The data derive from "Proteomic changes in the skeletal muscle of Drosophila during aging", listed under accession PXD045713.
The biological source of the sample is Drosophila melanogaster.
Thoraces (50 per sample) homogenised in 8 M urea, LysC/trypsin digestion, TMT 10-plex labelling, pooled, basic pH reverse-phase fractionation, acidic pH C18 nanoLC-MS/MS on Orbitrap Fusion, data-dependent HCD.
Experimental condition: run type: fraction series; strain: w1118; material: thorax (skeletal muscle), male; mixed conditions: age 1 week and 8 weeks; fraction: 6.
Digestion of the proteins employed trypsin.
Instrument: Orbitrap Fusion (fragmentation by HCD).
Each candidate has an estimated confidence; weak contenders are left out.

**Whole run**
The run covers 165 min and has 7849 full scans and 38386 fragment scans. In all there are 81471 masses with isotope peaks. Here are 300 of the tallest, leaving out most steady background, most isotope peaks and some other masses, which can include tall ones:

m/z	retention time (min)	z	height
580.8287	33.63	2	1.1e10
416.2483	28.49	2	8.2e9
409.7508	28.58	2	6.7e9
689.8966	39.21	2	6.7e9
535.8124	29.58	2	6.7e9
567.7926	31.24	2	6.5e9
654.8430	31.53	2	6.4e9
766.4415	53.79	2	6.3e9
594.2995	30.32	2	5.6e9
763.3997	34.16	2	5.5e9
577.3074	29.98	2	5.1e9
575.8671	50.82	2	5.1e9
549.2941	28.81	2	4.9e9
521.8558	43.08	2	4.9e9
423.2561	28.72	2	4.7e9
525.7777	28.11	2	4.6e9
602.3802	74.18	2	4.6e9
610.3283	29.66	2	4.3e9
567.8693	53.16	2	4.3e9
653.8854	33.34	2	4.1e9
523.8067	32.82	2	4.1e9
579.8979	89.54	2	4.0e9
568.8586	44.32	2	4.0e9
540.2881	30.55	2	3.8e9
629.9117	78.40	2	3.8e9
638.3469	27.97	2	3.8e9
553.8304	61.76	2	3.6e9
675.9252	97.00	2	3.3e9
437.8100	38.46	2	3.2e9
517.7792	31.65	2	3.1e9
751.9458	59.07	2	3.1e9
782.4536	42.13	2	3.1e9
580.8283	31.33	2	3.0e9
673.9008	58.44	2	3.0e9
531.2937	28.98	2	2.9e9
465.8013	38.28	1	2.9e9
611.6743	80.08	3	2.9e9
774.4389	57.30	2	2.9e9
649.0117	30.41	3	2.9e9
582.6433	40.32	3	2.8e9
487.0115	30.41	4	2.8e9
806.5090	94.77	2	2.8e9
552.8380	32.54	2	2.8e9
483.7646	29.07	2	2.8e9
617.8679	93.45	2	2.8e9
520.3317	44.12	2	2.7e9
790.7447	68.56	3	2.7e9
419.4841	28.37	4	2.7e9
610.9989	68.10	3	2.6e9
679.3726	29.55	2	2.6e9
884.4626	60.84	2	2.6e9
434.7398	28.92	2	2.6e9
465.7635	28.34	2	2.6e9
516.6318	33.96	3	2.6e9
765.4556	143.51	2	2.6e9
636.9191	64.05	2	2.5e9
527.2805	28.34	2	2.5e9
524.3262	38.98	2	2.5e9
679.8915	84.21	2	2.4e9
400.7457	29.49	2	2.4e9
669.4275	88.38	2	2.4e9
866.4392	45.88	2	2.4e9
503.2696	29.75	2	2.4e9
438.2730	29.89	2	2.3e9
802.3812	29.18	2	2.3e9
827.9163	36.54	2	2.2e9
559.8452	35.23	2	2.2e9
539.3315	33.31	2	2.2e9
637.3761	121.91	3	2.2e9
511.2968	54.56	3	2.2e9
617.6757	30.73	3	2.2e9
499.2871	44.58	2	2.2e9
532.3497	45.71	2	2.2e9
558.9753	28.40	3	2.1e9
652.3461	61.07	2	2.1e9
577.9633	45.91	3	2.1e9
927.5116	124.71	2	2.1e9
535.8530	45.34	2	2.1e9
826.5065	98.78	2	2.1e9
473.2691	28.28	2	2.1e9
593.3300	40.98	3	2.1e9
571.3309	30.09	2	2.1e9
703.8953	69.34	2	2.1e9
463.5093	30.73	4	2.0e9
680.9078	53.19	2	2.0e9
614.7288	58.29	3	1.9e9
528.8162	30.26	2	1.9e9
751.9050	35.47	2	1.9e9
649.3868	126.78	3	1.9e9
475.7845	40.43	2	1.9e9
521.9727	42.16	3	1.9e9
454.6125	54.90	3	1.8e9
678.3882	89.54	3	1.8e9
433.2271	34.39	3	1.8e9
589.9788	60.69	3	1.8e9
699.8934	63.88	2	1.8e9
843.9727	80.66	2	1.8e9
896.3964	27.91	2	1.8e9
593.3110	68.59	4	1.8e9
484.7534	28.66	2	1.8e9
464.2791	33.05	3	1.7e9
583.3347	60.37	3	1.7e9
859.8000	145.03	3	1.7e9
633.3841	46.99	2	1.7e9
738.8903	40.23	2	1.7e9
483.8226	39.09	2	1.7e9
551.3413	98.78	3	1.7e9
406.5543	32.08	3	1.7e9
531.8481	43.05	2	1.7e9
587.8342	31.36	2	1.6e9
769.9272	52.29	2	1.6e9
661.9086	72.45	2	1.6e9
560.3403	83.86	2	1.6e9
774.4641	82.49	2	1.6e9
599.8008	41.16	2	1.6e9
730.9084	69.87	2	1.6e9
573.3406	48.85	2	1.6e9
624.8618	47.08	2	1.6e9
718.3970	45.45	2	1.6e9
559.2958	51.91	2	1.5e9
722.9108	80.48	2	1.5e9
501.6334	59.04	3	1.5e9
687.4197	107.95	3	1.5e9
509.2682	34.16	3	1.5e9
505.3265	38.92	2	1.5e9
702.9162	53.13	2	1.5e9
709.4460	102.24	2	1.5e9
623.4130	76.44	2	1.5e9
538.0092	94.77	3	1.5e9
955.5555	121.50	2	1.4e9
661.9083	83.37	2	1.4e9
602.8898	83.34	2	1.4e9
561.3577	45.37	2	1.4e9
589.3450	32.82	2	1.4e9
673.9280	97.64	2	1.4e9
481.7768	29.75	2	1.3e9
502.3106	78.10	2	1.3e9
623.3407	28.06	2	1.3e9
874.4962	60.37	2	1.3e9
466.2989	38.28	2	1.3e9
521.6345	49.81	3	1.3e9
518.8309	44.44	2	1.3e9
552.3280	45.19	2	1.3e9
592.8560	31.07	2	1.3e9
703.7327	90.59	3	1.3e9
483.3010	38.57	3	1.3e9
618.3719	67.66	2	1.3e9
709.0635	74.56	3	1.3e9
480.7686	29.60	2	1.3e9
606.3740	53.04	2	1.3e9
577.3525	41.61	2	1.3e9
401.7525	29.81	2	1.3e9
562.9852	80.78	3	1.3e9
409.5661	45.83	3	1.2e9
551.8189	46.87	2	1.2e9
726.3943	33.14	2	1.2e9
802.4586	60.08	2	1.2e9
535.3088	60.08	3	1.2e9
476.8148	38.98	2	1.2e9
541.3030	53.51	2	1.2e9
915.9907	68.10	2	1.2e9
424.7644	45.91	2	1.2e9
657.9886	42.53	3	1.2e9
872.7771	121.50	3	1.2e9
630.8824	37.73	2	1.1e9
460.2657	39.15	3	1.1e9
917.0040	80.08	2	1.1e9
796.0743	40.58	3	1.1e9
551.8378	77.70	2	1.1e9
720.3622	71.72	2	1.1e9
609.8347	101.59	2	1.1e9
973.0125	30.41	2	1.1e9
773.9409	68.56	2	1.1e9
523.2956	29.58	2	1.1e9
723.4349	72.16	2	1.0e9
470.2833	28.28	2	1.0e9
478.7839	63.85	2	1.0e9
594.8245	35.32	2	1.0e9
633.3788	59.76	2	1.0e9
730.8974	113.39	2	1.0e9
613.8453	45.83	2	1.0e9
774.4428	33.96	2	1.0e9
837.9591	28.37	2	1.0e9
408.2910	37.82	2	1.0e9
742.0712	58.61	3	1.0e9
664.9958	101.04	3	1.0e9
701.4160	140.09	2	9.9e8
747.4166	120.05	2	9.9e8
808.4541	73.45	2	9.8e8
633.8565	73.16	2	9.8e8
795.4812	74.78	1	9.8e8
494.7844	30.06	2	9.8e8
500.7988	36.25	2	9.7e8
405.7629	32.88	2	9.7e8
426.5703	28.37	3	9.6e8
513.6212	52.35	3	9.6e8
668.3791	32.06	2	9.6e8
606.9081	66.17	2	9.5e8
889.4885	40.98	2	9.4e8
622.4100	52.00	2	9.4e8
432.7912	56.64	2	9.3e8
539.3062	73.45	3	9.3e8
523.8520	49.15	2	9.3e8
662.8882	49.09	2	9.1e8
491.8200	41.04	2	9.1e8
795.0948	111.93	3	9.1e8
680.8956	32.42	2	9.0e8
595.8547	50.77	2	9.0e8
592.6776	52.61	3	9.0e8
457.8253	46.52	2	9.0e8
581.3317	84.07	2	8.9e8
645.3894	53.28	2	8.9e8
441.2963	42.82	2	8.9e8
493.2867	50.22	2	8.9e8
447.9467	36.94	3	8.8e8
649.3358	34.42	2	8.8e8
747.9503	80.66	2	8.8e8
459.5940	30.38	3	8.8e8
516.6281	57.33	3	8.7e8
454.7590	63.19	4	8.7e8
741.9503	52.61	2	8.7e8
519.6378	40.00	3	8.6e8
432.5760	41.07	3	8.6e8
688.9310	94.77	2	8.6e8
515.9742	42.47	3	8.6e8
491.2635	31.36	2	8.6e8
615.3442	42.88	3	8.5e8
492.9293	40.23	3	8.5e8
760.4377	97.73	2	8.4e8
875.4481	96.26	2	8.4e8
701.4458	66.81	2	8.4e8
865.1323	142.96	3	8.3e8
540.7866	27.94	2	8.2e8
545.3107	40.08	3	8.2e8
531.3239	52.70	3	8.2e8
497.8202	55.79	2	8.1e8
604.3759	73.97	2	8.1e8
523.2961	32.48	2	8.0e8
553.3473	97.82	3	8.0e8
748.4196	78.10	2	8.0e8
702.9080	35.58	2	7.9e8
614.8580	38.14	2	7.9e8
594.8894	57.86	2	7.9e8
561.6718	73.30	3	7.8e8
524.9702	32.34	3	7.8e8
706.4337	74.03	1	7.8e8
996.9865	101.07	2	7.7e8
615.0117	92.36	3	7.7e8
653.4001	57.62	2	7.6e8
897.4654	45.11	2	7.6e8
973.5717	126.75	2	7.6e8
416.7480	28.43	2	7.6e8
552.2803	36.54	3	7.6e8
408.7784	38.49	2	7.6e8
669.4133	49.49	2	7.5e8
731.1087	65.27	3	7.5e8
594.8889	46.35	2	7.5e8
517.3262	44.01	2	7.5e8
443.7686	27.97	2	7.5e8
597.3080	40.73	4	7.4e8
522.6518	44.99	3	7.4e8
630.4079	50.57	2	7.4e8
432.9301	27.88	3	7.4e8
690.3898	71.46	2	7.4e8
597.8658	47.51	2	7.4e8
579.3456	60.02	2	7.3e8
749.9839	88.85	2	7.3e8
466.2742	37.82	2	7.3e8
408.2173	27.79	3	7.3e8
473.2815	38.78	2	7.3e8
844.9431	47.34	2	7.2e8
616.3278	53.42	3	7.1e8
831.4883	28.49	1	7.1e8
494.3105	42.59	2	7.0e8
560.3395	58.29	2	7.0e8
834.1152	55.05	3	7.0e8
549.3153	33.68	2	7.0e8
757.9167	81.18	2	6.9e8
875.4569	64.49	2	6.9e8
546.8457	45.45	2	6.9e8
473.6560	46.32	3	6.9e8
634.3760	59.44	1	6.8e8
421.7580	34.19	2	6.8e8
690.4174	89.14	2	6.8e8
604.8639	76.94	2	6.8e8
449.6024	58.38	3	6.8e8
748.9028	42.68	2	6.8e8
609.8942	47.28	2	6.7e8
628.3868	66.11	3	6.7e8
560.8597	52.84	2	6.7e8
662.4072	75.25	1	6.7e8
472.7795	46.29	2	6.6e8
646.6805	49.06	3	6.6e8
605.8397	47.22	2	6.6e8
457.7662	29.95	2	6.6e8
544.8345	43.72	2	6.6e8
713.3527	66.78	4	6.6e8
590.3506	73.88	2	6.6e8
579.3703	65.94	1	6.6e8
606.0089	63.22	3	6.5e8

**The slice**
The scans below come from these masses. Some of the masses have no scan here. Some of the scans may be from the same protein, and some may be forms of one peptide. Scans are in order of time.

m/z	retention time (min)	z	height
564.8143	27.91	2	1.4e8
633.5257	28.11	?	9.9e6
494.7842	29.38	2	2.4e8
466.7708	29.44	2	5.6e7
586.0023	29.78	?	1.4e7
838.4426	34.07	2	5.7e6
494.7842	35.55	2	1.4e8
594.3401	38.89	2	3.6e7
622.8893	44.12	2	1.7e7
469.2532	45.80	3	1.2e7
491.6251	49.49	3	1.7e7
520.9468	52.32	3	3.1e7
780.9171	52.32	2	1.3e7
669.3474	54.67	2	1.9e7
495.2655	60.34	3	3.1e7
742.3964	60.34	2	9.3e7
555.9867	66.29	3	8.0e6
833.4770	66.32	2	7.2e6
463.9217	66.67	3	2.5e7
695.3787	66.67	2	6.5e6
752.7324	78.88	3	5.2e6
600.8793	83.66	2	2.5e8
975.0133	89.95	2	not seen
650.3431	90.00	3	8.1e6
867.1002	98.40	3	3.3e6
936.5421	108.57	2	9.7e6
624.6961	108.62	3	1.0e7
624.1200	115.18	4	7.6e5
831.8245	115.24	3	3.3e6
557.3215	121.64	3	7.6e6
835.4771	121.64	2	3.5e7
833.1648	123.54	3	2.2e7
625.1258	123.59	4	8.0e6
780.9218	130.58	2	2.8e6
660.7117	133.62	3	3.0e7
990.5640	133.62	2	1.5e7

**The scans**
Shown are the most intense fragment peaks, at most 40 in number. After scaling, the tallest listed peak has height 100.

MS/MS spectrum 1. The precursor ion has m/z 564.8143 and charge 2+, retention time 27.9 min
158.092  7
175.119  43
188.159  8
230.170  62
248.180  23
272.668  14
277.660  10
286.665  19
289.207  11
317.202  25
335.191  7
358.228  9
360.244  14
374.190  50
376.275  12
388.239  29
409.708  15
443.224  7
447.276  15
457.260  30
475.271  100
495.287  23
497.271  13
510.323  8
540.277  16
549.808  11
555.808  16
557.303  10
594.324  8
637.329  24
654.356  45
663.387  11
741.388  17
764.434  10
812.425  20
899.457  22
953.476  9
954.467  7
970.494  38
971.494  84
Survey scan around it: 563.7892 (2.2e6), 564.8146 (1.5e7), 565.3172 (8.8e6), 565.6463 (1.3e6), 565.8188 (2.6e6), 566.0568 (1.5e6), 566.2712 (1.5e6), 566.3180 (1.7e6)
Top candidate: [+229.1629]-SASPPPSTR, 99%
Protein: Coiled-coil-helix-coiled-coil-helix domain containing 2, isoform A (Chchd2, Q9VX77)
Ion assignments:
475.271,b3
230.170,tag ion
654.356,y6
175.119,y1
457.260,b3-H2O
388.239,b2
317.202,b1
637.329,y6-NH3
812.425,y8
741.388,y7
555.808,precursor-H2O^2
540.277,y5-NH3
447.276,a3
360.244,a2
289.207,a1
557.303,y5
443.224,y4-NH3
158.092,y1-NH3

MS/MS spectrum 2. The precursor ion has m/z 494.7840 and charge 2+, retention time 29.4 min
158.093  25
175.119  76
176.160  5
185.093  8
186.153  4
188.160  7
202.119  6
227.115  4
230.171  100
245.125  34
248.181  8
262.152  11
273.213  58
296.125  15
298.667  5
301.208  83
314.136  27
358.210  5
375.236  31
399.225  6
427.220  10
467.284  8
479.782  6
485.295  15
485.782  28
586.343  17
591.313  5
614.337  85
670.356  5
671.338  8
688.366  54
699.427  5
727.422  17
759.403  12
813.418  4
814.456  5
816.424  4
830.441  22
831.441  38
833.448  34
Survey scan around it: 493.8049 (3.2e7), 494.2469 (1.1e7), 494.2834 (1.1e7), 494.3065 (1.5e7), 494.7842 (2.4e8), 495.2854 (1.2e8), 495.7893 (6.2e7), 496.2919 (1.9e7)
Top candidate: [+229.1629]-APSEISR, 99%
Protein: FI07321p (CG14830-RA, Q8SYN3)
Ion assignments:
230.171,tag ion
614.337,b4
301.208,b1
175.119,y1
273.213,a1
688.366,y6
245.125,y2-NH3
375.236,y3
485.782,precursor-H2O^2
314.136,int PSE
158.093,y1-NH3
586.343,a4
727.422,b5
485.295,b3
296.125,int PSE-H2O
262.152,y2
427.220,int PSEI
185.093,int PS
671.338,y6-NH3
467.284,b3-H2O
814.456,b6
699.427,a5
591.313,y5
670.356,y6-H2O
358.210,y3-NH3

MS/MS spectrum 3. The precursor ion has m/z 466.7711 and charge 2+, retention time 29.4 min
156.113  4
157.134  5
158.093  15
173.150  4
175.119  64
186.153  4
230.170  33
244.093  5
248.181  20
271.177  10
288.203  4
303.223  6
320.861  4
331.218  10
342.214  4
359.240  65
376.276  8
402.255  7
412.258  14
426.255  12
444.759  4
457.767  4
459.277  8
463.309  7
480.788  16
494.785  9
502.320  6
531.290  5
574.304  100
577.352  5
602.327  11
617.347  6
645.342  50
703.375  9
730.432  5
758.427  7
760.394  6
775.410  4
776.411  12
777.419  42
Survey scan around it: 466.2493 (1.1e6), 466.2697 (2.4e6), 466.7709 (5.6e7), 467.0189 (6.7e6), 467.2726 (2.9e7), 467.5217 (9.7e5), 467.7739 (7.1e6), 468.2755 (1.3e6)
Top candidate: [+229.1629]-TAGDALR, 99%
Protein: Alpha-mannosidase (LManV, Q9VLI0)
Ion assignments:
574.304,b4
359.240,y3
175.119,y1
645.342,b5
230.170,tag ion
158.093,y1-NH3
602.327,y6
331.218,b1
271.177,y2-NH3
459.277,b3
758.427,b6
402.255,b2
617.347,a5
303.223,a1
730.432,a6
244.093,int AGD
531.290,y5
342.214,y3-NH3
288.203,y2
457.767,precursor-H2O^2

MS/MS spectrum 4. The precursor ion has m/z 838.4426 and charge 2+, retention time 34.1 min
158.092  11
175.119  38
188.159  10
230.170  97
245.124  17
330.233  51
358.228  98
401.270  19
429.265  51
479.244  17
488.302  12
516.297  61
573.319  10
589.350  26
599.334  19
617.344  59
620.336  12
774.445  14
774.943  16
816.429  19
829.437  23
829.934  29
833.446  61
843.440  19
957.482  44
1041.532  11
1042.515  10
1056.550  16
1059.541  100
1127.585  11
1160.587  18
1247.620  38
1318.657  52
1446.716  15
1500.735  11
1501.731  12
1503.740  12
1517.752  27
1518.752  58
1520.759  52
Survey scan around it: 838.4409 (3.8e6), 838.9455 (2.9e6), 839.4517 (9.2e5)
Top candidate: [+229.1629]-QASTPEGGVASSLSR, 99%
Protein: Protein hook (hook, Q24185)
Ion assignments:
1059.541,y11
358.228,b1
230.170,tag ion
516.297,b3
833.446,y9
617.344,b4
1318.657,y14
429.265,b2
330.233,a1
957.482,b8
175.119,y1
1247.620,y13
829.934,precursor-NH3^2
589.350,a4
829.437,precursor-H2O^2
843.440,b6
599.334,b4-H2O
401.270,a2
1160.587,y12
245.124,y2-NH3
1056.550,b9
488.302,a3
620.336,y6
1041.532,y11-H2O
158.092,y1-NH3
1127.585,b10
1042.515,y11-NH3

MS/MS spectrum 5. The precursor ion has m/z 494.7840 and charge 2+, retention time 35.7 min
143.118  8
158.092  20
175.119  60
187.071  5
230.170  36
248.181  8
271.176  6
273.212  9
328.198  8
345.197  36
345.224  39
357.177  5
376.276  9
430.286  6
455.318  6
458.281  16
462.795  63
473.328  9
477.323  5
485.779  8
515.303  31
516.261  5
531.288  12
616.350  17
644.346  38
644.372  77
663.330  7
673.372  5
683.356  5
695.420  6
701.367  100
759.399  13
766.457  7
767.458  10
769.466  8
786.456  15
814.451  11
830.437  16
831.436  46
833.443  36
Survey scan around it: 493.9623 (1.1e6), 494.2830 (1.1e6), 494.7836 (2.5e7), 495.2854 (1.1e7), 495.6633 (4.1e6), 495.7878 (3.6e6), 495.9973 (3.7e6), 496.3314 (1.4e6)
Top candidate: [+229.1629]-DLGEGIR, 50%; [+229.1629]-DIGEGIR, 50%
Protein: Dihydrolipoamide acetyltransferase component of pyruvate dehydrogenase complex (Dbct, Q9VXY3)
Ion assignments for the leading candidate:
701.367,b5
644.372,y6
175.119,y1
345.224,y3
644.346,b4
345.197,b1
230.170,tag ion
515.303,b3
158.092,y1-NH3
616.350,a4
458.281,b2
786.456,a6
531.288,y5
814.451,b6
328.198,y3-NH3
485.779,precursor-H2O^2
430.286,a2
271.176,y2-NH3
683.356,b5-H2O
187.071,int GE
673.372,a5
357.177,int LGEG

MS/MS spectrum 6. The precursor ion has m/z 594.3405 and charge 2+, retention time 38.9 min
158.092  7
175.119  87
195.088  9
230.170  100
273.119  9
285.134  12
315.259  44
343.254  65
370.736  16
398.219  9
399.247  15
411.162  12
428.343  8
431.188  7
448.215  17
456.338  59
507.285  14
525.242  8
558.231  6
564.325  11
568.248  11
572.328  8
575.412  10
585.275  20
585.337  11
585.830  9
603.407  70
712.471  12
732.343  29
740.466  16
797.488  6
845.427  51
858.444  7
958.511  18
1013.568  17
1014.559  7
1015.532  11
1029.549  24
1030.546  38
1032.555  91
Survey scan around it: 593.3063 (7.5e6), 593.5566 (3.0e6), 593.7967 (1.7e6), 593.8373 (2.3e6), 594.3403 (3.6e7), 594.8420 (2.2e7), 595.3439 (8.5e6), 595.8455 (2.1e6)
Top candidate: [+229.1629]-IIFHGTDR, 99%
Protein: LD41874p (Dmel\CG10237, Q9VIW5)
Ion assignments:
230.170,tag ion
175.119,y1
603.407,b3
343.254,b1
456.338,b2
845.427,y7
315.259,a1
732.343,y6
585.275,y5
448.215,y4
1013.568,b7
370.736,b4^2
740.466,b4
399.247,b5^2
507.285,b7^2
712.471,a4
411.162,int HGTD
285.134,int FH
585.337,precursor-H2O^2
568.248,y5-NH3
575.412,a3
195.088,int HG
585.830,precursor-NH3^2
273.119,y2-NH3
398.219,int IFH
428.343,a2
158.092,y1-NH3
431.188,y4-NH3
797.488,b5

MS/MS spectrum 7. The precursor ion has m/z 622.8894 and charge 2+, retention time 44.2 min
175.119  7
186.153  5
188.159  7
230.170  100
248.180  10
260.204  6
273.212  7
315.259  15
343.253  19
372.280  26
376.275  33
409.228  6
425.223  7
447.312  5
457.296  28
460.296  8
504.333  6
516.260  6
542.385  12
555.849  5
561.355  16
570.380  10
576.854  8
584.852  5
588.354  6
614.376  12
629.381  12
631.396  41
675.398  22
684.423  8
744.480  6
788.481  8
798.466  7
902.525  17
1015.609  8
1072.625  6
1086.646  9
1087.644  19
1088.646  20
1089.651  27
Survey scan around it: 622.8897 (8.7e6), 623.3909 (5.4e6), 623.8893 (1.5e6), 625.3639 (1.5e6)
Top candidate: [+229.1629]-NLINNAK[+229.1629], 65%; [+229.1629]-LNINNAK[+229.1629], 30%
Protein: Immunoglobulin G-binding protein G (spg, P06654, Streptococcus sp.), a common contaminant, if the peptide is right
Ion assignments for the leading candidate:
230.170,tag ion
376.275,y1
457.296,b2
675.398,y4
561.355,y3
542.385,a3
614.376,precursor-NH3^2
570.380,b3
684.423,b4
788.481,y5
798.466,b5
447.312,y2

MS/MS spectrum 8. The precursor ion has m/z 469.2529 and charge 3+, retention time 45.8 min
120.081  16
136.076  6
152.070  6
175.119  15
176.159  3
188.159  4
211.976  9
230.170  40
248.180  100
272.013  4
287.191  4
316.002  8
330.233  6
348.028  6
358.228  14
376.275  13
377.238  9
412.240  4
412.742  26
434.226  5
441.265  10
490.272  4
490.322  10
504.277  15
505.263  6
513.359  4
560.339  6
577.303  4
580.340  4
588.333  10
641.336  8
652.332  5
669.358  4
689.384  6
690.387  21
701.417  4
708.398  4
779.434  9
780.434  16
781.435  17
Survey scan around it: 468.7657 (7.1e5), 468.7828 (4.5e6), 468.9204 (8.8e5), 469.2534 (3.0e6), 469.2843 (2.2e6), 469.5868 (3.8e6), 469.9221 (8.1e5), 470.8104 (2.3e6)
Top candidate: [+229.1629]-GM[+15.9949]AFLHSLER, 99%
Protein: Integrin-linked kinase (Ilk, Q9NHC7)
Ion assignments:
230.170,tag ion
120.081,Imm-F
504.277,y4
175.119,y1
441.265,b3-CH4SO
588.333,b4-CH4SO
641.336,y5
505.263,b3
434.226,b2
652.332,b4
287.191,b1
701.417,b5-CH4SO

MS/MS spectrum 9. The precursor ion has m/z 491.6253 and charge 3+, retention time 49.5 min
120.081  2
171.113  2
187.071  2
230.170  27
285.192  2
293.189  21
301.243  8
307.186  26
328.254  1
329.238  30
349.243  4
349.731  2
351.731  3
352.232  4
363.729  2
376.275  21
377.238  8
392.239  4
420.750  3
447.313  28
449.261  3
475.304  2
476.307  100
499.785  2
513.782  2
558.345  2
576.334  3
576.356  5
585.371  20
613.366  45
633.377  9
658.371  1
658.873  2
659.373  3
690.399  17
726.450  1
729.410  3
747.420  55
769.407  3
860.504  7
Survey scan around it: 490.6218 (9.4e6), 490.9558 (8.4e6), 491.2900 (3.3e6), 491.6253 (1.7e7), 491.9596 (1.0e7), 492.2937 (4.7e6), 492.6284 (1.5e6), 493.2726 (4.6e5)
Top candidate: [+229.1629]-VFHLGGGEAK[+229.1629], 99%
Protein: Sterile20-like kinase, isoform B (Slik, Q9W179)
Ion assignments:
476.307,b2
747.420,y6
613.366,b3
329.238,b1
447.313,y2
230.170,tag ion
307.186,b3^2
376.275,y1
585.371,a3
690.399,y5
633.377,y4
301.243,a1
860.504,y7
576.356,y3
392.239,b5^2
420.750,b6^2
449.261,b7^2
729.410,y6-H2O
363.729,b4^2
513.782,b8^2
558.345,y3-H2O
187.071,int GE
171.113,int LG
120.081,Imm-F
726.450,b4

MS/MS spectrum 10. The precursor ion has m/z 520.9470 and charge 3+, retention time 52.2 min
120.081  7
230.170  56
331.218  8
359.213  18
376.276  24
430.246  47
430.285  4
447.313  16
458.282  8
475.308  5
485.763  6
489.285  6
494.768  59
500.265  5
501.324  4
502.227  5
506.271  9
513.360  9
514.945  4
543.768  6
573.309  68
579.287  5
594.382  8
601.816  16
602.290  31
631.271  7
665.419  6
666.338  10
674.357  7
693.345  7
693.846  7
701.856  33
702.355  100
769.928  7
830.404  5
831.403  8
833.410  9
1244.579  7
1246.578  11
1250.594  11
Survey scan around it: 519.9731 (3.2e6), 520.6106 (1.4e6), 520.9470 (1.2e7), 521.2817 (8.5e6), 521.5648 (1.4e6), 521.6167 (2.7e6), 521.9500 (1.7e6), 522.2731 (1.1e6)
Top candidate: [+229.1629]-EVDEIVAAPFEL, 65%; none of these, 35%
Protein: Probable 2-oxoadipate dehydrogenase complex component E1 homolog (Oadh, Q9VA02), if the peptide is right
Ion assignments:
702.355,b4
573.309,b3
230.170,tag ion
359.213,b1
331.218,a1
458.282,b2
120.081,Imm-F
674.357,a4
430.285,a2
514.945,precursor-H2O^3

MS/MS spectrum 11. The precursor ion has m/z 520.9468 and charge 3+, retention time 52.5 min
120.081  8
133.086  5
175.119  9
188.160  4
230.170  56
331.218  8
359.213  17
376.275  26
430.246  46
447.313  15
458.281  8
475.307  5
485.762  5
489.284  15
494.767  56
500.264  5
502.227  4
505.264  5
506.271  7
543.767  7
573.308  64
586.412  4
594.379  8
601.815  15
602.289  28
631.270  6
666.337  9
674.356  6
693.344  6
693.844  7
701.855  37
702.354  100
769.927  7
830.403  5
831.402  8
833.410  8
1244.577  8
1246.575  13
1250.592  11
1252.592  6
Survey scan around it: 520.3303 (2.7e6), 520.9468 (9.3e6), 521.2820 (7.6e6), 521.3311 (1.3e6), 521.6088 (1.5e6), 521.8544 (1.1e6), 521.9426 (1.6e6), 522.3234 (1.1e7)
Top candidate: [+229.1629]-EVDEIVAAPFEL, 85%; none of these, 15%
Protein: Probable 2-oxoadipate dehydrogenase complex component E1 homolog (Oadh, Q9VA02)
Ion assignments:
702.354,b4
573.308,b3
230.170,tag ion
359.213,b1
120.081,Imm-F
458.281,b2
331.218,a1
674.356,a4
505.264,y4

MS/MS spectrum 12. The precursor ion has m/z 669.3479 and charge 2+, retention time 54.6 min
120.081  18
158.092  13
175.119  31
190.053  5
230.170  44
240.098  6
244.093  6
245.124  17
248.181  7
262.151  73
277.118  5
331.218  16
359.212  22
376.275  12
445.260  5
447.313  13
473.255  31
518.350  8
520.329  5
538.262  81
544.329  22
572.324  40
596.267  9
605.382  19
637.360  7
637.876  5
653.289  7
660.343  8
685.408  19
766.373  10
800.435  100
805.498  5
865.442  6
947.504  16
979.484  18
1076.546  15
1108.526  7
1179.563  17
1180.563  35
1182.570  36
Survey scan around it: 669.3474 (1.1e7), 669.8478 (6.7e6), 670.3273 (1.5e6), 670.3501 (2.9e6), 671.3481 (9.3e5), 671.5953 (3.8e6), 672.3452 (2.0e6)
Top candidate: [+229.1629]-ENVLDFESR, 99%
Protein: GH10642p (hebe, Q7K568)
Ion assignments:
800.435,b5
538.262,y4
262.151,y2
230.170,tag ion
572.324,b3
175.119,y1
473.255,b2
359.212,b1
544.329,a3
685.408,b4
120.081,Imm-F
979.484,y8
245.124,y2-NH3
947.504,b6
331.218,a1
1076.546,b7
158.092,y1-NH3
766.373,y6
660.343,precursor-H2O^2
653.289,y5
865.442,y7
445.260,a2
277.118,int FE

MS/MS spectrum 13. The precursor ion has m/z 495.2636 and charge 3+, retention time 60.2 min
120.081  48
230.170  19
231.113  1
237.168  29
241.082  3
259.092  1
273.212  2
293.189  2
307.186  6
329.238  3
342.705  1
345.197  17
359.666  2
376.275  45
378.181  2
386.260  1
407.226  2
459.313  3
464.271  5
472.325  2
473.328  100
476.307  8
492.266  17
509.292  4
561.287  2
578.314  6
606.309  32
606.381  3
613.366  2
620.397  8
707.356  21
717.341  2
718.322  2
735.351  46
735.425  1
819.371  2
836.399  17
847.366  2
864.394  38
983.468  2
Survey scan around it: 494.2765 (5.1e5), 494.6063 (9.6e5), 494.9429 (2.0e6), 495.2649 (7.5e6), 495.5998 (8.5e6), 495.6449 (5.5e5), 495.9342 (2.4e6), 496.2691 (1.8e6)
Top candidate: [+229.1629]-DFNEEFPK[+229.1629], 99%
Protein: Integrin-linked kinase (Ilk, Q9NHC7)
Ion assignments:
473.328,y2
120.081,Imm-F
735.351,b4
376.275,y1
864.394,b5
606.309,b3
237.168,y2^2
707.356,a4
230.170,tag ion
836.399,a5
492.266,b2
345.197,b1
620.397,y3
578.314,a3
464.271,a2
241.082,int EE-H2O
847.366,b5-NH3
718.322,b4-NH3
717.341,b4-H2O
259.092,int EE

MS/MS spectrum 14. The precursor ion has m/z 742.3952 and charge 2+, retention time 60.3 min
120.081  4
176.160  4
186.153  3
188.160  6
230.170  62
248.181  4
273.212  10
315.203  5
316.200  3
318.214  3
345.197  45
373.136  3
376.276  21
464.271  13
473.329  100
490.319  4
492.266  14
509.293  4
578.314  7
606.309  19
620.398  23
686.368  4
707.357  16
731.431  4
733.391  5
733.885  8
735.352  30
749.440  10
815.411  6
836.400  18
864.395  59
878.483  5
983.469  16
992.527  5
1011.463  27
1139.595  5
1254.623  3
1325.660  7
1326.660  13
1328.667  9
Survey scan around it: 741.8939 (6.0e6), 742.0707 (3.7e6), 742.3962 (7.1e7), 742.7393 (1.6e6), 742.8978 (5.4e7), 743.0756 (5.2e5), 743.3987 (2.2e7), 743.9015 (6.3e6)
Same neutral mass as scan 13, at another charge and at about the same time. Shared peaks include scan 13's b1, b2, b3, b4, b5, y1, y2 and y3.
Top candidate: [+229.1629]-DFNEEFPK[+229.1629], 99%
Protein: Integrin-linked kinase (Ilk, Q9NHC7)
Ion assignments:
473.329,y2
230.170,tag ion
864.395,b5
345.197,b1
735.352,b4
1011.463,b6
620.398,y3
376.276,y1
606.309,b3
836.400,a5
707.357,a4
983.469,a6
492.266,b2
464.271,a2
749.440,y4
733.885,precursor-NH3^2
578.314,a3
1139.595,y7
878.483,y5
733.391,precursor-H2O^2
992.527,y6
120.081,Imm-F
731.431,y4-H2O
373.136,int NEE

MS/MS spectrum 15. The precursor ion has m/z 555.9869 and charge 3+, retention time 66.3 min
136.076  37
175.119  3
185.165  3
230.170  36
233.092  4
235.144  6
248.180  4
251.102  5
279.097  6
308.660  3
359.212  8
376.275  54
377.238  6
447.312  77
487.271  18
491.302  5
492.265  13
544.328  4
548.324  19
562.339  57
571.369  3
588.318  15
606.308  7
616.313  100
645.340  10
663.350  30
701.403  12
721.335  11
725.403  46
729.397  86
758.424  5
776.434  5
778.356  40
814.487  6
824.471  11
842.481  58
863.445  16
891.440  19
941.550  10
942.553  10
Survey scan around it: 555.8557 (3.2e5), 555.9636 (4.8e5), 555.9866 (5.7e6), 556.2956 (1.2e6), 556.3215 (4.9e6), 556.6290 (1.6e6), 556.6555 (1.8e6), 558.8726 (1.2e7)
Top candidate: [+229.1629]-EQEILVYDAK[+229.1629], 99%
Protein: Protein hook (hook, Q24185)
Ion assignments:
616.313,b3
729.397,b4
447.312,y2
842.481,b5
562.339,y3
376.275,y1
725.403,y4
136.076,Imm-Y
230.170,tag ion
487.271,b2
588.318,a3
701.403,a4
824.471,y5
942.553,b6 13C
941.550,b6
359.212,b1
279.097,int YD
814.487,a5
251.102,int YD-CO
544.328,y3-H2O

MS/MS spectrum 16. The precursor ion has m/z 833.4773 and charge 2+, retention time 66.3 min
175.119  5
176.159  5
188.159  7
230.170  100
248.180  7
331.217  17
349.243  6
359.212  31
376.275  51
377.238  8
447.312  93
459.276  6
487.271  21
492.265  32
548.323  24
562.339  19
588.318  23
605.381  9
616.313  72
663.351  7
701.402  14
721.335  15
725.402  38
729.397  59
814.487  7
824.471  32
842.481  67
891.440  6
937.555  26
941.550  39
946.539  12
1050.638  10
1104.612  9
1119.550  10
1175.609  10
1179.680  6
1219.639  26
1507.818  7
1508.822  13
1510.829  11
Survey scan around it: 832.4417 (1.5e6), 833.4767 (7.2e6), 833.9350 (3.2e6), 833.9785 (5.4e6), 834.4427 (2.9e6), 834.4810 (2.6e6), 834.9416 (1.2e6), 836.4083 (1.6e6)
The same neutral mass as scan 15, at another charge and at about the same time. Recurring here: that scan's b4, b5, b6, y1, y2, y3, y4 and y5.
Top candidate: [+229.1629]-EQEILVYDAK[+229.1629], 99%
Protein: Protein hook (hook, Q24185)
Ion assignments:
230.170,tag ion
447.312,y2
616.313,b3
842.481,b5
729.397,b4
376.275,y1
941.550,b6
725.402,y4
824.471,y5
359.212,b1
937.555,y6
1219.639,b8
588.318,a3
487.271,b2
562.339,y3
331.217,a1
701.402,a4
1050.638,y7
1104.612,b7
814.487,a5
459.276,a2
1179.680,y8

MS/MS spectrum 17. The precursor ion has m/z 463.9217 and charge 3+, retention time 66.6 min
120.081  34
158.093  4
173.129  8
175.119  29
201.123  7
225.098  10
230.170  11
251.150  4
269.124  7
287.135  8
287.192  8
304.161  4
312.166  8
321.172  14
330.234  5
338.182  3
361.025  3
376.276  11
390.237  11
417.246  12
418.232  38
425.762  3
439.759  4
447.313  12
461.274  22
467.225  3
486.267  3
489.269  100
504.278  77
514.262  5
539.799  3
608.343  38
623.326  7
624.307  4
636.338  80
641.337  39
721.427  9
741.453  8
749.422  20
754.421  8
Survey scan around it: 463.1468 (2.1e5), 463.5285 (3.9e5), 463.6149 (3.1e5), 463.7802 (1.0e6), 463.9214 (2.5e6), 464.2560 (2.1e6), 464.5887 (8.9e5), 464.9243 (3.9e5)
Compared with scan 8, the neutral mass is about 15.99 Da lighter. Shared peaks include scan 8's b1, y1, y4 and y5. Shifted by that mass: scan 8's b2 to 418.232, b3 to 489.269, b4 to 636.338.
Top candidate: [+229.1629]-GMAFLHSLER, 99%
Protein: Integrin-linked kinase (Ilk, Q9NHC7)
Ion assignments:
489.269,b3
636.338,b4
504.278,y4
641.337,y5
608.343,a4
418.232,b2
120.081,Imm-F
175.119,y1
461.274,a3
749.422,b5
321.172,y5^2
417.246,y3
230.170,tag ion
390.237,a2
225.098,int HS
721.427,a5
312.166,y5-H2O^2
754.421,y6
287.135,y2-NH3
173.129,int SL-CO
287.192,b1
623.326,y5-H2O
201.123,int SL
624.307,y5-NH3
251.150,int LH
304.161,y2
158.093,y1-NH3
467.225,int HSLE
486.267,y4-H2O
338.182,int LHS

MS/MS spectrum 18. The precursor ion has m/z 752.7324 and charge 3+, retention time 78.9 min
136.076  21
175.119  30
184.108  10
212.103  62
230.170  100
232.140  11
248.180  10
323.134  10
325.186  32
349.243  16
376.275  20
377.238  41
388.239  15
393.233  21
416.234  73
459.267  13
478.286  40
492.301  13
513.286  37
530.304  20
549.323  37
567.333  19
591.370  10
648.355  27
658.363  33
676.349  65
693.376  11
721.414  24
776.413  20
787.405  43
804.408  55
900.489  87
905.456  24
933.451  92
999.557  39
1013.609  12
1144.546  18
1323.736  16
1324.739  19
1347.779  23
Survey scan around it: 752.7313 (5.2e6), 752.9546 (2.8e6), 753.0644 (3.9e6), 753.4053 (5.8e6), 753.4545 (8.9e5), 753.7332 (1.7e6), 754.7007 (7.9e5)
Top candidate: [+229.1629]-GEPYQEPNLVLEQANLGR, 99%
Protein: Supervillin, isoform AE (Svil, X2JAM4)
Ion assignments:
230.170,tag ion
933.451,b6
900.489,y8
416.234,b2
676.349,b4
212.103,int PN
804.408,b5
787.405,y7
999.557,y9
513.286,b3
658.363,y6
325.186,int PNL
175.119,y1
648.355,a4
905.456,a6
136.076,Imm-Y
776.413,a5
530.304,y5
1324.739,y12 13C
1144.546,b8
1323.736,y12
388.239,a2
459.267,y4
232.140,y2
184.108,int PN-CO

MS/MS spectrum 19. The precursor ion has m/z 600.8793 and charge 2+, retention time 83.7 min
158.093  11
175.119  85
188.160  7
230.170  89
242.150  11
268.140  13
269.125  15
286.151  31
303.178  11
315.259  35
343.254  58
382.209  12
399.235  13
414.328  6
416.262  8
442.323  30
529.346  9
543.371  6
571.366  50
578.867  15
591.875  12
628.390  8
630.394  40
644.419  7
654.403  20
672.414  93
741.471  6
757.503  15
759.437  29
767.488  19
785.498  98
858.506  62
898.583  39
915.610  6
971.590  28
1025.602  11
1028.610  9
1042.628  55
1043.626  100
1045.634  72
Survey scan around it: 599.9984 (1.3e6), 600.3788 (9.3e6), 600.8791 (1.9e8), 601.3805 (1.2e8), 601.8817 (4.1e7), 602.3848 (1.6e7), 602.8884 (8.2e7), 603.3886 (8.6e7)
Top candidate: [+229.1629]-LVETLLQR, 99%
Protein: Integrin-linked kinase (Ilk, Q9NHC7)
Ion assignments:
785.498,b5
672.414,b4
230.170,tag ion
175.119,y1
858.506,y7
343.254,b1
571.366,b3
630.394,y5
898.583,b6
315.259,a1
286.151,y2-NH3
442.323,b2
759.437,y6
654.403,b4-H2O
767.488,b5-H2O
757.503,a5
399.235,y3-NH3
591.875,precursor-H2O^2
242.150,int LQ
158.093,y1-NH3
303.178,y2
529.346,y4
416.262,y3
644.419,a4
414.328,a2
543.371,a3

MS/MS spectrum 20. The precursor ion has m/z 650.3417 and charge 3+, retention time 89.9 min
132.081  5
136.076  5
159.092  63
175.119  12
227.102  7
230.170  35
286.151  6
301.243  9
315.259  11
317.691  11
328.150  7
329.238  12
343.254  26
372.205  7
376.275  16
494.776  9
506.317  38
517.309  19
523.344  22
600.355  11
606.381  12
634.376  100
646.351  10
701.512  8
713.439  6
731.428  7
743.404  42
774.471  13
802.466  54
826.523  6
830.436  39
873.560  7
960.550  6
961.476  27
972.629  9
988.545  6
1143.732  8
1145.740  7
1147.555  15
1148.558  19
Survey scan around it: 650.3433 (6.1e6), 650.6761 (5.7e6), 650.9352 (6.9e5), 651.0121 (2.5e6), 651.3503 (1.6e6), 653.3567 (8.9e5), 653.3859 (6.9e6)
Top candidate: [+229.1629]-IYQPAWMSPETLQR, 99%
Protein: Integrin-linked kinase (Ilk, Q9NHC7)
Ion assignments:
634.376,b3
159.092,Imm-W
802.466,b5
743.404,y6
830.436,y7
506.317,b2
230.170,tag ion
961.476,y8
343.254,b1
517.309,y4
1148.558,y9 13C
1147.555,y9
774.471,a5
175.119,y1
606.381,a3
315.259,a1
646.351,y5
328.150,int PET
227.102,int PE
731.428,b4
372.205,y6^2
960.550,a6
988.545,b6
286.151,y2-NH3
136.076,Imm-Y
Another precursor seems to contribute: [+229.1629]-VVGDLLVK[+229.1629] (2+), giving y1 376.275, b4 600.355, y4 701.512, b5 713.439, b6 826.523, y6 873.560, y7 972.629

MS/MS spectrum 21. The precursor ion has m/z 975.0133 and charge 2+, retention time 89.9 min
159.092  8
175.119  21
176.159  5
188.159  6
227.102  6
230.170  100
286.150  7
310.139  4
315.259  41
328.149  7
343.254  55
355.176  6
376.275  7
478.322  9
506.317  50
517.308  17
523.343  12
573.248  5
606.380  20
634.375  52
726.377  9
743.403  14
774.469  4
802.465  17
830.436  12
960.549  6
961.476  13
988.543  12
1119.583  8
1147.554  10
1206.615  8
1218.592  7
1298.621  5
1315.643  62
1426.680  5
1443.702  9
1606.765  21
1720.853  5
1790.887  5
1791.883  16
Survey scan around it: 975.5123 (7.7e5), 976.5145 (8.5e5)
Same neutral mass as scan 20, in a different charge state and at about the same time. The peaks in common include that scan's b5, b6, y1, y4, y6, y7, y8 and y9.
Top candidate: [+229.1629]-IYQPAWMSPETLQR, 99%
Protein: Integrin-linked kinase (Ilk, Q9NHC7)
Ion assignments:
230.170,tag ion
1315.643,y11
343.254,b1
634.375,b3
506.317,b2
315.259,a1
1606.765,y13
175.119,y1
606.380,a3
802.465,b5
517.308,y4
743.403,y6
961.476,y8
988.543,b6
830.436,y7
1147.554,y9
478.322,a2
726.377,y6-NH3
1443.702,y12
159.092,Imm-W
1206.615,b8
1119.583,b7
328.149,int PET
1218.592,y10
286.150,y2-NH3
227.102,int PE
355.176,int PAW
960.549,a6
1426.680,y12-NH3
573.248,int PAWMS
1298.621,y11-NH3
774.469,a5
310.139,int PET-H2O

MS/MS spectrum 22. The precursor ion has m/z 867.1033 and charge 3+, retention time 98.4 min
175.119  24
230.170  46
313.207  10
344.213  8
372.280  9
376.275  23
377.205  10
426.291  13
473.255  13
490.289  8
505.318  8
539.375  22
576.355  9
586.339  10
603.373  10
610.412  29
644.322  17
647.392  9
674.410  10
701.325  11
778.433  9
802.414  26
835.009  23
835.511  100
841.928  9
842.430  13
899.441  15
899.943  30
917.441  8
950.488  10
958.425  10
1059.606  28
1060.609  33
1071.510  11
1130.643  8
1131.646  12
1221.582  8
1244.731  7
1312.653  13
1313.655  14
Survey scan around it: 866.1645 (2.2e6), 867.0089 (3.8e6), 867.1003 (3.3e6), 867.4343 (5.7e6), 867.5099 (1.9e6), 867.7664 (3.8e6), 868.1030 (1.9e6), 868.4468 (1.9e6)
Top candidate: [+229.1629]-NELTDDRVDQLLQEYSFER, 99%
Protein: LD42035p (Dmel\CG5126, Q9VPY7)
Ion assignments:
230.170,tag ion
899.943,y14^2 13C
802.414,b5
175.119,y1
644.322,b9^2
899.441,y14^2
1313.655,y10 13C
1312.653,y10
473.255,b2
842.430,y13^2 13C
1071.510,y8
701.325,y5
958.425,y7
586.339,b3
841.928,y13^2
917.441,b6
344.213,b1

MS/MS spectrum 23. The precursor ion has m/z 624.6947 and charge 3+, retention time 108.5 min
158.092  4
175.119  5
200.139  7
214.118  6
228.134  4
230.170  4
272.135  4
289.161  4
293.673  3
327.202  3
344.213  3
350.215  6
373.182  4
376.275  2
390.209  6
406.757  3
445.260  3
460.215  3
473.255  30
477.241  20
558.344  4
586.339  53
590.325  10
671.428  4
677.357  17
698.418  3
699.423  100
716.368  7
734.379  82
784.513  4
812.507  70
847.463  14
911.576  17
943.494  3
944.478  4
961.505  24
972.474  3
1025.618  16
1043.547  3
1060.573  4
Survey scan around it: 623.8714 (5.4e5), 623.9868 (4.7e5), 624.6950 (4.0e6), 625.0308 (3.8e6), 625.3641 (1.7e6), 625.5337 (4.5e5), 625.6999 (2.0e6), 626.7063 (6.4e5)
Top candidate: [+229.1629]-NEILLVNIGSLSTGGR, 99%
Protein: Eukaryotic translation initiation factor 2 subunit 3 (eIF2gamma, Q24208)
Ion assignments:
699.423,b4
734.379,y8
812.507,b5
586.339,b3
473.255,b2
961.505,y10
477.241,y5
677.357,y7
911.576,b6
1025.618,b7
847.463,y9
590.325,y6
200.139,int NI-CO
716.368,y8-H2O
214.118,int VN
390.209,y4
175.119,y1
558.344,a3
1060.573,y11
944.478,y10-NH3
784.513,a5
230.170,tag ion
671.428,a4
272.135,y3-NH3
373.182,y4-NH3
289.161,y3
158.092,y1-NH3
228.134,int NI
445.260,a2
344.213,b1
460.215,y5-NH3
943.494,y10-H2O
327.202,int LVN
1043.547,y11-NH3

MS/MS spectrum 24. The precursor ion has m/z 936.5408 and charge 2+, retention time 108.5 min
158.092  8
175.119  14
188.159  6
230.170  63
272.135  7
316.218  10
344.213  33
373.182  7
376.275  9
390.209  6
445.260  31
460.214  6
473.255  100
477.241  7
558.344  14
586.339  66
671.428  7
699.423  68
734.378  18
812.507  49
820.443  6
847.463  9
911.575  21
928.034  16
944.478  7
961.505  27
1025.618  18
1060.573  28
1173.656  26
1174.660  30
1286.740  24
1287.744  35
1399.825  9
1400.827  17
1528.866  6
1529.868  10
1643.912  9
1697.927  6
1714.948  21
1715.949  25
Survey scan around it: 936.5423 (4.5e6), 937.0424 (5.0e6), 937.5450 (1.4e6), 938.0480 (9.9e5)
The same neutral mass as scan 23, at another charge and at about the same time. Recurring here: scan 23's b7, y1, y4, y5, y8, y9, y10 and y11.
Top candidate: [+229.1629]-NEILLVNIGSLSTGGR, 99%
Protein: Eukaryotic translation initiation factor 2 subunit 3 (eIF2gamma, Q24208)
Ion assignments:
473.255,b2
699.423,b4
586.339,b3
230.170,tag ion
812.507,b5
1287.744,y13 13C
344.213,b1
445.260,a2
1174.660,y12 13C
1060.573,y11
961.505,y10
1173.656,y12
1286.740,y13
911.575,b6
1025.618,b7
734.378,y8
928.034,precursor-NH3^2
558.344,a3
175.119,y1
1529.868,y15 13C
316.218,a1
1399.825,y14
847.463,y9
158.092,y1-NH3
944.478,y10-NH3
373.182,y4-NH3
477.241,y5
671.428,a4
272.135,y3-NH3
390.209,y4
1528.866,y15
460.214,y5-NH3

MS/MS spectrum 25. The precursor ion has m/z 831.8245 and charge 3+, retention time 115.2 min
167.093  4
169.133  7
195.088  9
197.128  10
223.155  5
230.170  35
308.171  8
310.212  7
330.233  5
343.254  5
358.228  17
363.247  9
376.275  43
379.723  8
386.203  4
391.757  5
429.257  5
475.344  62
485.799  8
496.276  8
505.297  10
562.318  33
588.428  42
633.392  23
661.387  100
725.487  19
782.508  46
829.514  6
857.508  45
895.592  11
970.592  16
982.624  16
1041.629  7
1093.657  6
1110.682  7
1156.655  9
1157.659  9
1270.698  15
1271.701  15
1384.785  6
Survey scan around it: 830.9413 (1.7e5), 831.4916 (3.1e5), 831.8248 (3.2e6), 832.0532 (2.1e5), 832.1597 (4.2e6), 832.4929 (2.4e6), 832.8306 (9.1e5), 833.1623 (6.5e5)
Top candidate: [+229.1629]-QFGVPVIADGGIQSIGHIVK[+229.1629], 99%
Protein: Inosine-5'-monophosphate dehydrogenase (ras, Q07152)
Ion assignments:
661.387,b4
475.344,y2
782.508,y5
857.508,b6
376.275,y1
588.428,y3
230.170,tag ion
562.318,b3
633.392,a4
725.487,y4
358.228,b1
982.624,y7
970.592,b7
1271.701,b11 13C
1270.698,b11
895.592,y6
505.297,b2
197.128,int VP
195.088,int GH
363.247,y4^2
1156.655,b9
1157.659,b9 13C
308.171,int IGH
496.276,int PVIAD
169.133,int VP-CO
310.212,int PVI
1110.682,y8
1041.629,b8
1093.657,y8-NH3
829.514,a6
330.233,a1
391.757,y5^2
386.203,int GIQS
167.093,int GH-CO

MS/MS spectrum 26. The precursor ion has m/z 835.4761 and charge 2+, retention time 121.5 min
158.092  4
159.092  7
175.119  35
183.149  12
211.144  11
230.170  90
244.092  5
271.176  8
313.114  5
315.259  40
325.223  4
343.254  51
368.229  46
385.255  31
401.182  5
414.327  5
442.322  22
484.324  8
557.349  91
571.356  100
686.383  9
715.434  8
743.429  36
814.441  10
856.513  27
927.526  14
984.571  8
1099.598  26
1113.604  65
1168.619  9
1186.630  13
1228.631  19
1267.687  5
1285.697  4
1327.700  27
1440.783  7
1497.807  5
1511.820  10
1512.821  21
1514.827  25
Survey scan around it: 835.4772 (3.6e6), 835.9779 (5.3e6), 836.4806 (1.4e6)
Top candidate: [+229.1629]-IVDWLQDSVPLR, 99%
Protein: LD41874p (Dmel\CG10237, Q9VIW5)
Ion assignments:
571.356,y5
557.349,b3
230.170,tag ion
1113.604,y9
343.254,b1
368.229,y3-NH3
315.259,a1
743.429,b4
175.119,y1
385.255,y3
1327.700,y11
856.513,b5
1099.598,b7
442.322,b2
1228.631,y10
927.526,y8
1186.630,b8
183.149,int PL-CO
211.144,int PL
814.441,y7
686.383,y6
1168.619,b8-H2O
484.324,y4
715.434,a4
984.571,b6
271.176,y2-NH3
159.092,Imm-W
414.327,a2
401.182,int VDW
244.092,int QD
1267.687,b9-H2O
158.092,y1-NH3
1285.697,b9

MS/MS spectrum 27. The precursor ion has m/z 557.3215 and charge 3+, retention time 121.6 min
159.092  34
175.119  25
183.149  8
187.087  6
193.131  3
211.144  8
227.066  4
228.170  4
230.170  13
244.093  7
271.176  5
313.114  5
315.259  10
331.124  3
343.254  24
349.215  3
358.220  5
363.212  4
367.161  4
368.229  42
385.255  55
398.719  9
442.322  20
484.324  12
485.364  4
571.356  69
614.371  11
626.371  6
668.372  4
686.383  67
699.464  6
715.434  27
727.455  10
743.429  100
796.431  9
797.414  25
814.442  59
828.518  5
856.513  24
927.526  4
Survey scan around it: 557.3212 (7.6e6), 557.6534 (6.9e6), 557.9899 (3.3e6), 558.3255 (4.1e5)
Same neutral mass as scan 26, at another charge and at about the same time. The peaks in common include that scan's b5, y1, y3, y4, y5, y6, y7 and y8.
Top candidate: [+229.1629]-IVDWLQDSVPLR, 99%
Protein: LD41874p (Dmel\CG10237, Q9VIW5)
Ion assignments:
743.429,b4
571.356,y5
686.383,y6
814.442,y7
385.255,y3
368.229,y3-NH3
159.092,Imm-W
715.434,a4
797.414,y7-NH3
175.119,y1
856.513,b5
343.254,b1
442.322,b2
230.170,tag ion
484.324,y4
315.259,a1
398.719,y7-H2O^2
796.431,y7-H2O
183.149,int PL-CO
211.144,int PL
244.093,int QD
271.176,y2-NH3
828.518,a5
313.114,int QDS-H2O
668.372,y6-H2O
927.526,y8
193.131,y3^2
331.124,int QDS

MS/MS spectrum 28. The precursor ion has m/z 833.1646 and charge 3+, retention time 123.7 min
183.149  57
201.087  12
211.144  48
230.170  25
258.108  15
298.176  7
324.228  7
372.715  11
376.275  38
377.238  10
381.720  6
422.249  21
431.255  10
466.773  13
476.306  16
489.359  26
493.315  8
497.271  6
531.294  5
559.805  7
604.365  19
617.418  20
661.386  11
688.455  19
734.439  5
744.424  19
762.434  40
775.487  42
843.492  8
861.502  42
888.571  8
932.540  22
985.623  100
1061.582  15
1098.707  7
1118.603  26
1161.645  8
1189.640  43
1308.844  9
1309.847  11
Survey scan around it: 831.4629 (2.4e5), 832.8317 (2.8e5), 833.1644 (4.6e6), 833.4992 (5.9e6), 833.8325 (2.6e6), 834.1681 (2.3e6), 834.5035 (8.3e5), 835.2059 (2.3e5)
Top candidate: [+229.1629]-FVQGTVAEGAPIIPISAQLK[+229.1629], 99%
Protein: Eukaryotic translation initiation factor 2 subunit 3 (eIF2gamma, Q24208)
Ion assignments:
985.623,y7
183.149,int PI-CO
211.144,int PI
1189.640,b10
775.487,y5
861.502,b6
762.434,b5
376.275,y1
489.359,y2
1118.603,b9
230.170,tag ion
932.540,b7
617.418,y3
688.455,y4
744.424,b5-H2O
604.365,b3
476.306,b2
1061.582,b8
258.108,int AEG
201.087,int AE
1309.847,y10 13C
661.386,b4
377.238,b1
1308.844,y10
1161.645,a10
843.492,b6-H2O
888.571,y6
493.315,y7^2
324.228,int PII
298.176,int PIS
1098.707,y8
497.271,int PISAQ
734.439,a5

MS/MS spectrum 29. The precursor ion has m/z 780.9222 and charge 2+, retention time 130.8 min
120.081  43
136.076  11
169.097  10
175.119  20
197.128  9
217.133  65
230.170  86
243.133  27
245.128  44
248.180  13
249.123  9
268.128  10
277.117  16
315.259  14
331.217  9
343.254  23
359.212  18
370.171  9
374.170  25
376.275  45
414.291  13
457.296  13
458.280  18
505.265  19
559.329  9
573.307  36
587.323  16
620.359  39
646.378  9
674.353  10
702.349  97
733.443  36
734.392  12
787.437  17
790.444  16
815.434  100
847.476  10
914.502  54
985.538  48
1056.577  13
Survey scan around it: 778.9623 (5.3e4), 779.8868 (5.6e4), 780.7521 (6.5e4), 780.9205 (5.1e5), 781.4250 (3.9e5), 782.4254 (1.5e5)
The same neutral mass as scan 11, at another charge, but 78 min later. Shared peaks include that scan's b1, b2, b3, b4 and y4.
Top candidate: [+229.1629]-EVDEIVAAPFEL, 99%
Protein: Probable 2-oxoadipate dehydrogenase complex component E1 homolog (Oadh, Q9VA02)
Ion assignments:
815.434,b5
702.349,b4
230.170,tag ion
217.133,int PF-CO
914.502,b6
985.538,b7
245.128,int PF
120.081,Imm-F
573.307,b3
243.133,y2-H2O
374.170,int PFE
505.265,y4
458.280,b2
359.212,b1
787.437,a5
277.117,int FE
1056.577,b8
169.097,int AP
674.353,a4
249.123,int FE-CO
331.217,a1

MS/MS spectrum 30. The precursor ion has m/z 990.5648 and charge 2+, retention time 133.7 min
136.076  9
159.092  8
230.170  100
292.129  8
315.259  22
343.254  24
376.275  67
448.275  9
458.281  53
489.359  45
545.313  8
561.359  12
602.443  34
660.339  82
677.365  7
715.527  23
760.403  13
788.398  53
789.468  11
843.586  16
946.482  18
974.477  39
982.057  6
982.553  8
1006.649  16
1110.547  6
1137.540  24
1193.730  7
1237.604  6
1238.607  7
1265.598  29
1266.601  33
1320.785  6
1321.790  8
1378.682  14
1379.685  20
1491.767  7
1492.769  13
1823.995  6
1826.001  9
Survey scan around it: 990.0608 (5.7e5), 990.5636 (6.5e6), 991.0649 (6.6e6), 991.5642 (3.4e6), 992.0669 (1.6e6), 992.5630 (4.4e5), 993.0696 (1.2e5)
Top candidate: [+229.1629]-IDSDQWYQLLLK[+229.1629], 99%
Protein: LD41874p (Dmel\CG10237, Q9VIW5)
Ion assignments:
230.170,tag ion
660.339,b4
376.275,y1
458.281,b2
788.398,b5
489.359,y2
974.477,b6
602.443,y3
1266.601,b8 13C
1265.598,b8
343.254,b1
1137.540,b7
715.527,y4
315.259,a1
1379.685,b9 13C
946.482,a6
1006.649,y6
843.586,y5
1378.682,b9
760.403,a5
136.076,Imm-Y
982.553,precursor-NH3^2 13C
159.092,Imm-W
292.129,int YQ
1321.790,y8 13C
545.313,b3
1491.767,b10
1238.607,a8 13C
1237.604,a8
1320.785,y8
982.057,precursor-NH3^2

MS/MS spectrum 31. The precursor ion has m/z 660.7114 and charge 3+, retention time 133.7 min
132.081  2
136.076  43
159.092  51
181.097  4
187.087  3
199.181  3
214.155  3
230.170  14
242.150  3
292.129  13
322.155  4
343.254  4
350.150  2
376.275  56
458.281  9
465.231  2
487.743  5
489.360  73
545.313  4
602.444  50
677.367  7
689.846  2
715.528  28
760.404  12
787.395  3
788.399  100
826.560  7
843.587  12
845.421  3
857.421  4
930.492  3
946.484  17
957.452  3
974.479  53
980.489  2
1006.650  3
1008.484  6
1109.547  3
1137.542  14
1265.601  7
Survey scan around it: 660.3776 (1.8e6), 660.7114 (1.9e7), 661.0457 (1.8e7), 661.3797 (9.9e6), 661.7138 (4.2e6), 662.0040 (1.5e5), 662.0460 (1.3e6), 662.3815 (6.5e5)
Same neutral mass as scan 30, at another charge and at about the same time. Recurring here: that scan's b7, b8, y1, y2, y3, y4, y5 and y6.
Top candidate: [+229.1629]-IDSDQWYQLLLK[+229.1629], 99%
Protein: LD41874p (Dmel\CG10237, Q9VIW5)
Ion assignments:
788.399,b5
489.360,y2
376.275,y1
974.479,b6
159.092,Imm-W
602.444,y3
136.076,Imm-Y
715.528,y4
946.484,a6
230.170,tag ion
1137.542,b7
292.129,int YQ
760.404,a5
843.587,y5
458.281,b2
1265.601,b8
826.560,y5-NH3
545.313,b3
343.254,b1
322.155,int WY-CO
1006.650,y6
1109.547,a7
214.155,int QL-CO
242.150,int QL
957.452,b6-NH3
350.150,int WY

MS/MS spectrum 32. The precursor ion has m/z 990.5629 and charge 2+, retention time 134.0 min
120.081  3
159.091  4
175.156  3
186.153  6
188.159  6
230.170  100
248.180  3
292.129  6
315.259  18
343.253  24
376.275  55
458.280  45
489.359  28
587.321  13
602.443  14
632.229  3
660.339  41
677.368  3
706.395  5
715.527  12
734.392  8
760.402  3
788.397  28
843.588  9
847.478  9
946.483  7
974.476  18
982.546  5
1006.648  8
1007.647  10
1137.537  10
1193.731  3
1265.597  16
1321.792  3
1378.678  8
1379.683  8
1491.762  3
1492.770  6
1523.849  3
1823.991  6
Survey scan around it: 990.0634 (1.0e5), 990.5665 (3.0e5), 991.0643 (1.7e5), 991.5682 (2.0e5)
Same neutral mass as scan 31, at another charge and at about the same time. Recurring here: that scan's b7, b8, y1, y2, y3, y4, y5 and y6.
Top candidate: [+229.1629]-IDSDQWYQLLLK[+229.1629], 99%
Protein: LD41874p (Dmel\CG10237, Q9VIW5)
Ion assignments:
230.170,tag ion
376.275,y1
458.280,b2
660.339,b4
788.397,b5
489.359,y2
343.253,b1
315.259,a1
974.476,b6
1265.597,b8
602.443,y3
715.527,y4
1137.537,b7
1007.647,y6 13C
843.588,y5
1379.683,b9 13C
1006.648,y6
1378.678,b9
946.483,a6
292.129,int YQ
1492.770,b10 13C
159.091,Imm-W
1491.762,b10
760.402,a5

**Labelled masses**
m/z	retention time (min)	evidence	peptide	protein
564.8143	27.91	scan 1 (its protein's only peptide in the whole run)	[+229.1629]-SASPPPSTR	Chchd2 (rests on one peptide)
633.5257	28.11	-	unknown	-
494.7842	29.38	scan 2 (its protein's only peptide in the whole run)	[+229.1629]-APSEISR	FI07321p (Q8SYN3) (rests on one peptide)
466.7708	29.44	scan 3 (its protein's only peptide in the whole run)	[+229.1629]-TAGDALR	LManV (rests on one peptide)
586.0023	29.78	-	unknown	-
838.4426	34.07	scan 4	[+229.1629]-QASTPEGGVASSLSR	hook
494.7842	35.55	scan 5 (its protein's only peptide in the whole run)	[+229.1629]-DLGEGIR (I or L uncertain)	Dbct (rests on one peptide)
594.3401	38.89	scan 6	[+229.1629]-IIFHGTDR	LD41874p (Q9VIW5)
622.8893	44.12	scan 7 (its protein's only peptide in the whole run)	[+229.1629]-NLINNAK[+229.1629] (uncertain)	spg of Streptococcus sp., a contaminant, if the peptide is right (rests on one peptide)
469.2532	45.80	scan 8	[+229.1629]-GM[+15.9949]AFLHSLER	Ilk
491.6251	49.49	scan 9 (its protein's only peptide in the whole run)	[+229.1629]-VFHLGGGEAK[+229.1629]	Slik (rests on one peptide)
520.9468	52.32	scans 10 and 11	[+229.1629]-EVDEIVAAPFEL	Oadh
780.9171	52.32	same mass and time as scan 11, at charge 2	[+229.1629]-EVDEIVAAPFEL	Oadh
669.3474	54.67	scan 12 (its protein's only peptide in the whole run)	[+229.1629]-ENVLDFESR	hebe (rests on one peptide)
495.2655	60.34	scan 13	[+229.1629]-DFNEEFPK[+229.1629]	Ilk
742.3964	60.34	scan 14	[+229.1629]-DFNEEFPK[+229.1629]	Ilk
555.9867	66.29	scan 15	[+229.1629]-EQEILVYDAK[+229.1629]	hook
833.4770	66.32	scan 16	[+229.1629]-EQEILVYDAK[+229.1629]	hook
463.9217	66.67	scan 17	[+229.1629]-GMAFLHSLER	Ilk
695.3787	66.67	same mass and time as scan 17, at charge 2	[+229.1629]-GMAFLHSLER	Ilk
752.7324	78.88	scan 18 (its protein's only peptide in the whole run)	[+229.1629]-GEPYQEPNLVLEQANLGR	Svil (rests on one peptide)
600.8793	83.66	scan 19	[+229.1629]-LVETLLQR	Ilk
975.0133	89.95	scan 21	[+229.1629]-IYQPAWMSPETLQR	Ilk
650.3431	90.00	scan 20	[+229.1629]-IYQPAWMSPETLQR	Ilk
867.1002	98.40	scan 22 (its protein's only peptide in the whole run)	[+229.1629]-NELTDDRVDQLLQEYSFER	LD42035p (Q9VPY7) (rests on one peptide)
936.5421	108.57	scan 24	[+229.1629]-NEILLVNIGSLSTGGR	eIF2gamma
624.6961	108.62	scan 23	[+229.1629]-NEILLVNIGSLSTGGR	eIF2gamma
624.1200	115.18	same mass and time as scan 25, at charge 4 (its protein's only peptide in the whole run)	[+229.1629]-QFGVPVIADGGIQSIGHIVK[+229.1629]	ras (rests on one peptide)
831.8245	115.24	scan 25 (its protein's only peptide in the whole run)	[+229.1629]-QFGVPVIADGGIQSIGHIVK[+229.1629]	ras (rests on one peptide)
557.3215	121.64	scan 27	[+229.1629]-IVDWLQDSVPLR	LD41874p (Q9VIW5)
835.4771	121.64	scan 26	[+229.1629]-IVDWLQDSVPLR	LD41874p (Q9VIW5)
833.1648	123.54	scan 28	[+229.1629]-FVQGTVAEGAPIIPISAQLK[+229.1629]	eIF2gamma
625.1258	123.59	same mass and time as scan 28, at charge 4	[+229.1629]-FVQGTVAEGAPIIPISAQLK[+229.1629]	eIF2gamma
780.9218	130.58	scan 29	[+229.1629]-EVDEIVAAPFEL	Oadh
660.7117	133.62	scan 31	[+229.1629]-IDSDQWYQLLLK[+229.1629]	LD41874p (Q9VIW5)
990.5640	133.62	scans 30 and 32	[+229.1629]-IDSDQWYQLLLK[+229.1629]	LD41874p (Q9VIW5)

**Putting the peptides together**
- Scans 4, 15 and 16: 2 peptides of Protein hook (hook, Q24185). These scans cover residues 159-173 and 570-579 of its 679 residues.
- Scans 6, 26, 27, 30, 31 and 32: 3 peptides of LD41874p (Dmel\CG10237, Q9VIW5). These scans cover residues 222-233, 265-272 and 297-308 of its 324 residues.
- Scans 8, 13, 14, 17, 19, 20 and 21: 4 peptides of Integrin-linked kinase (Ilk, Q9NHC7). These scans cover residues 49-56, 233-240, 301-310 and 347-360 of its 448 residues.
- Scans 23, 24 and 28: 2 peptides of Eukaryotic translation initiation factor 2 subunit 3 (eIF2gamma, Q24208). These scans cover residues 209-228 and 400-415 of its 475 residues.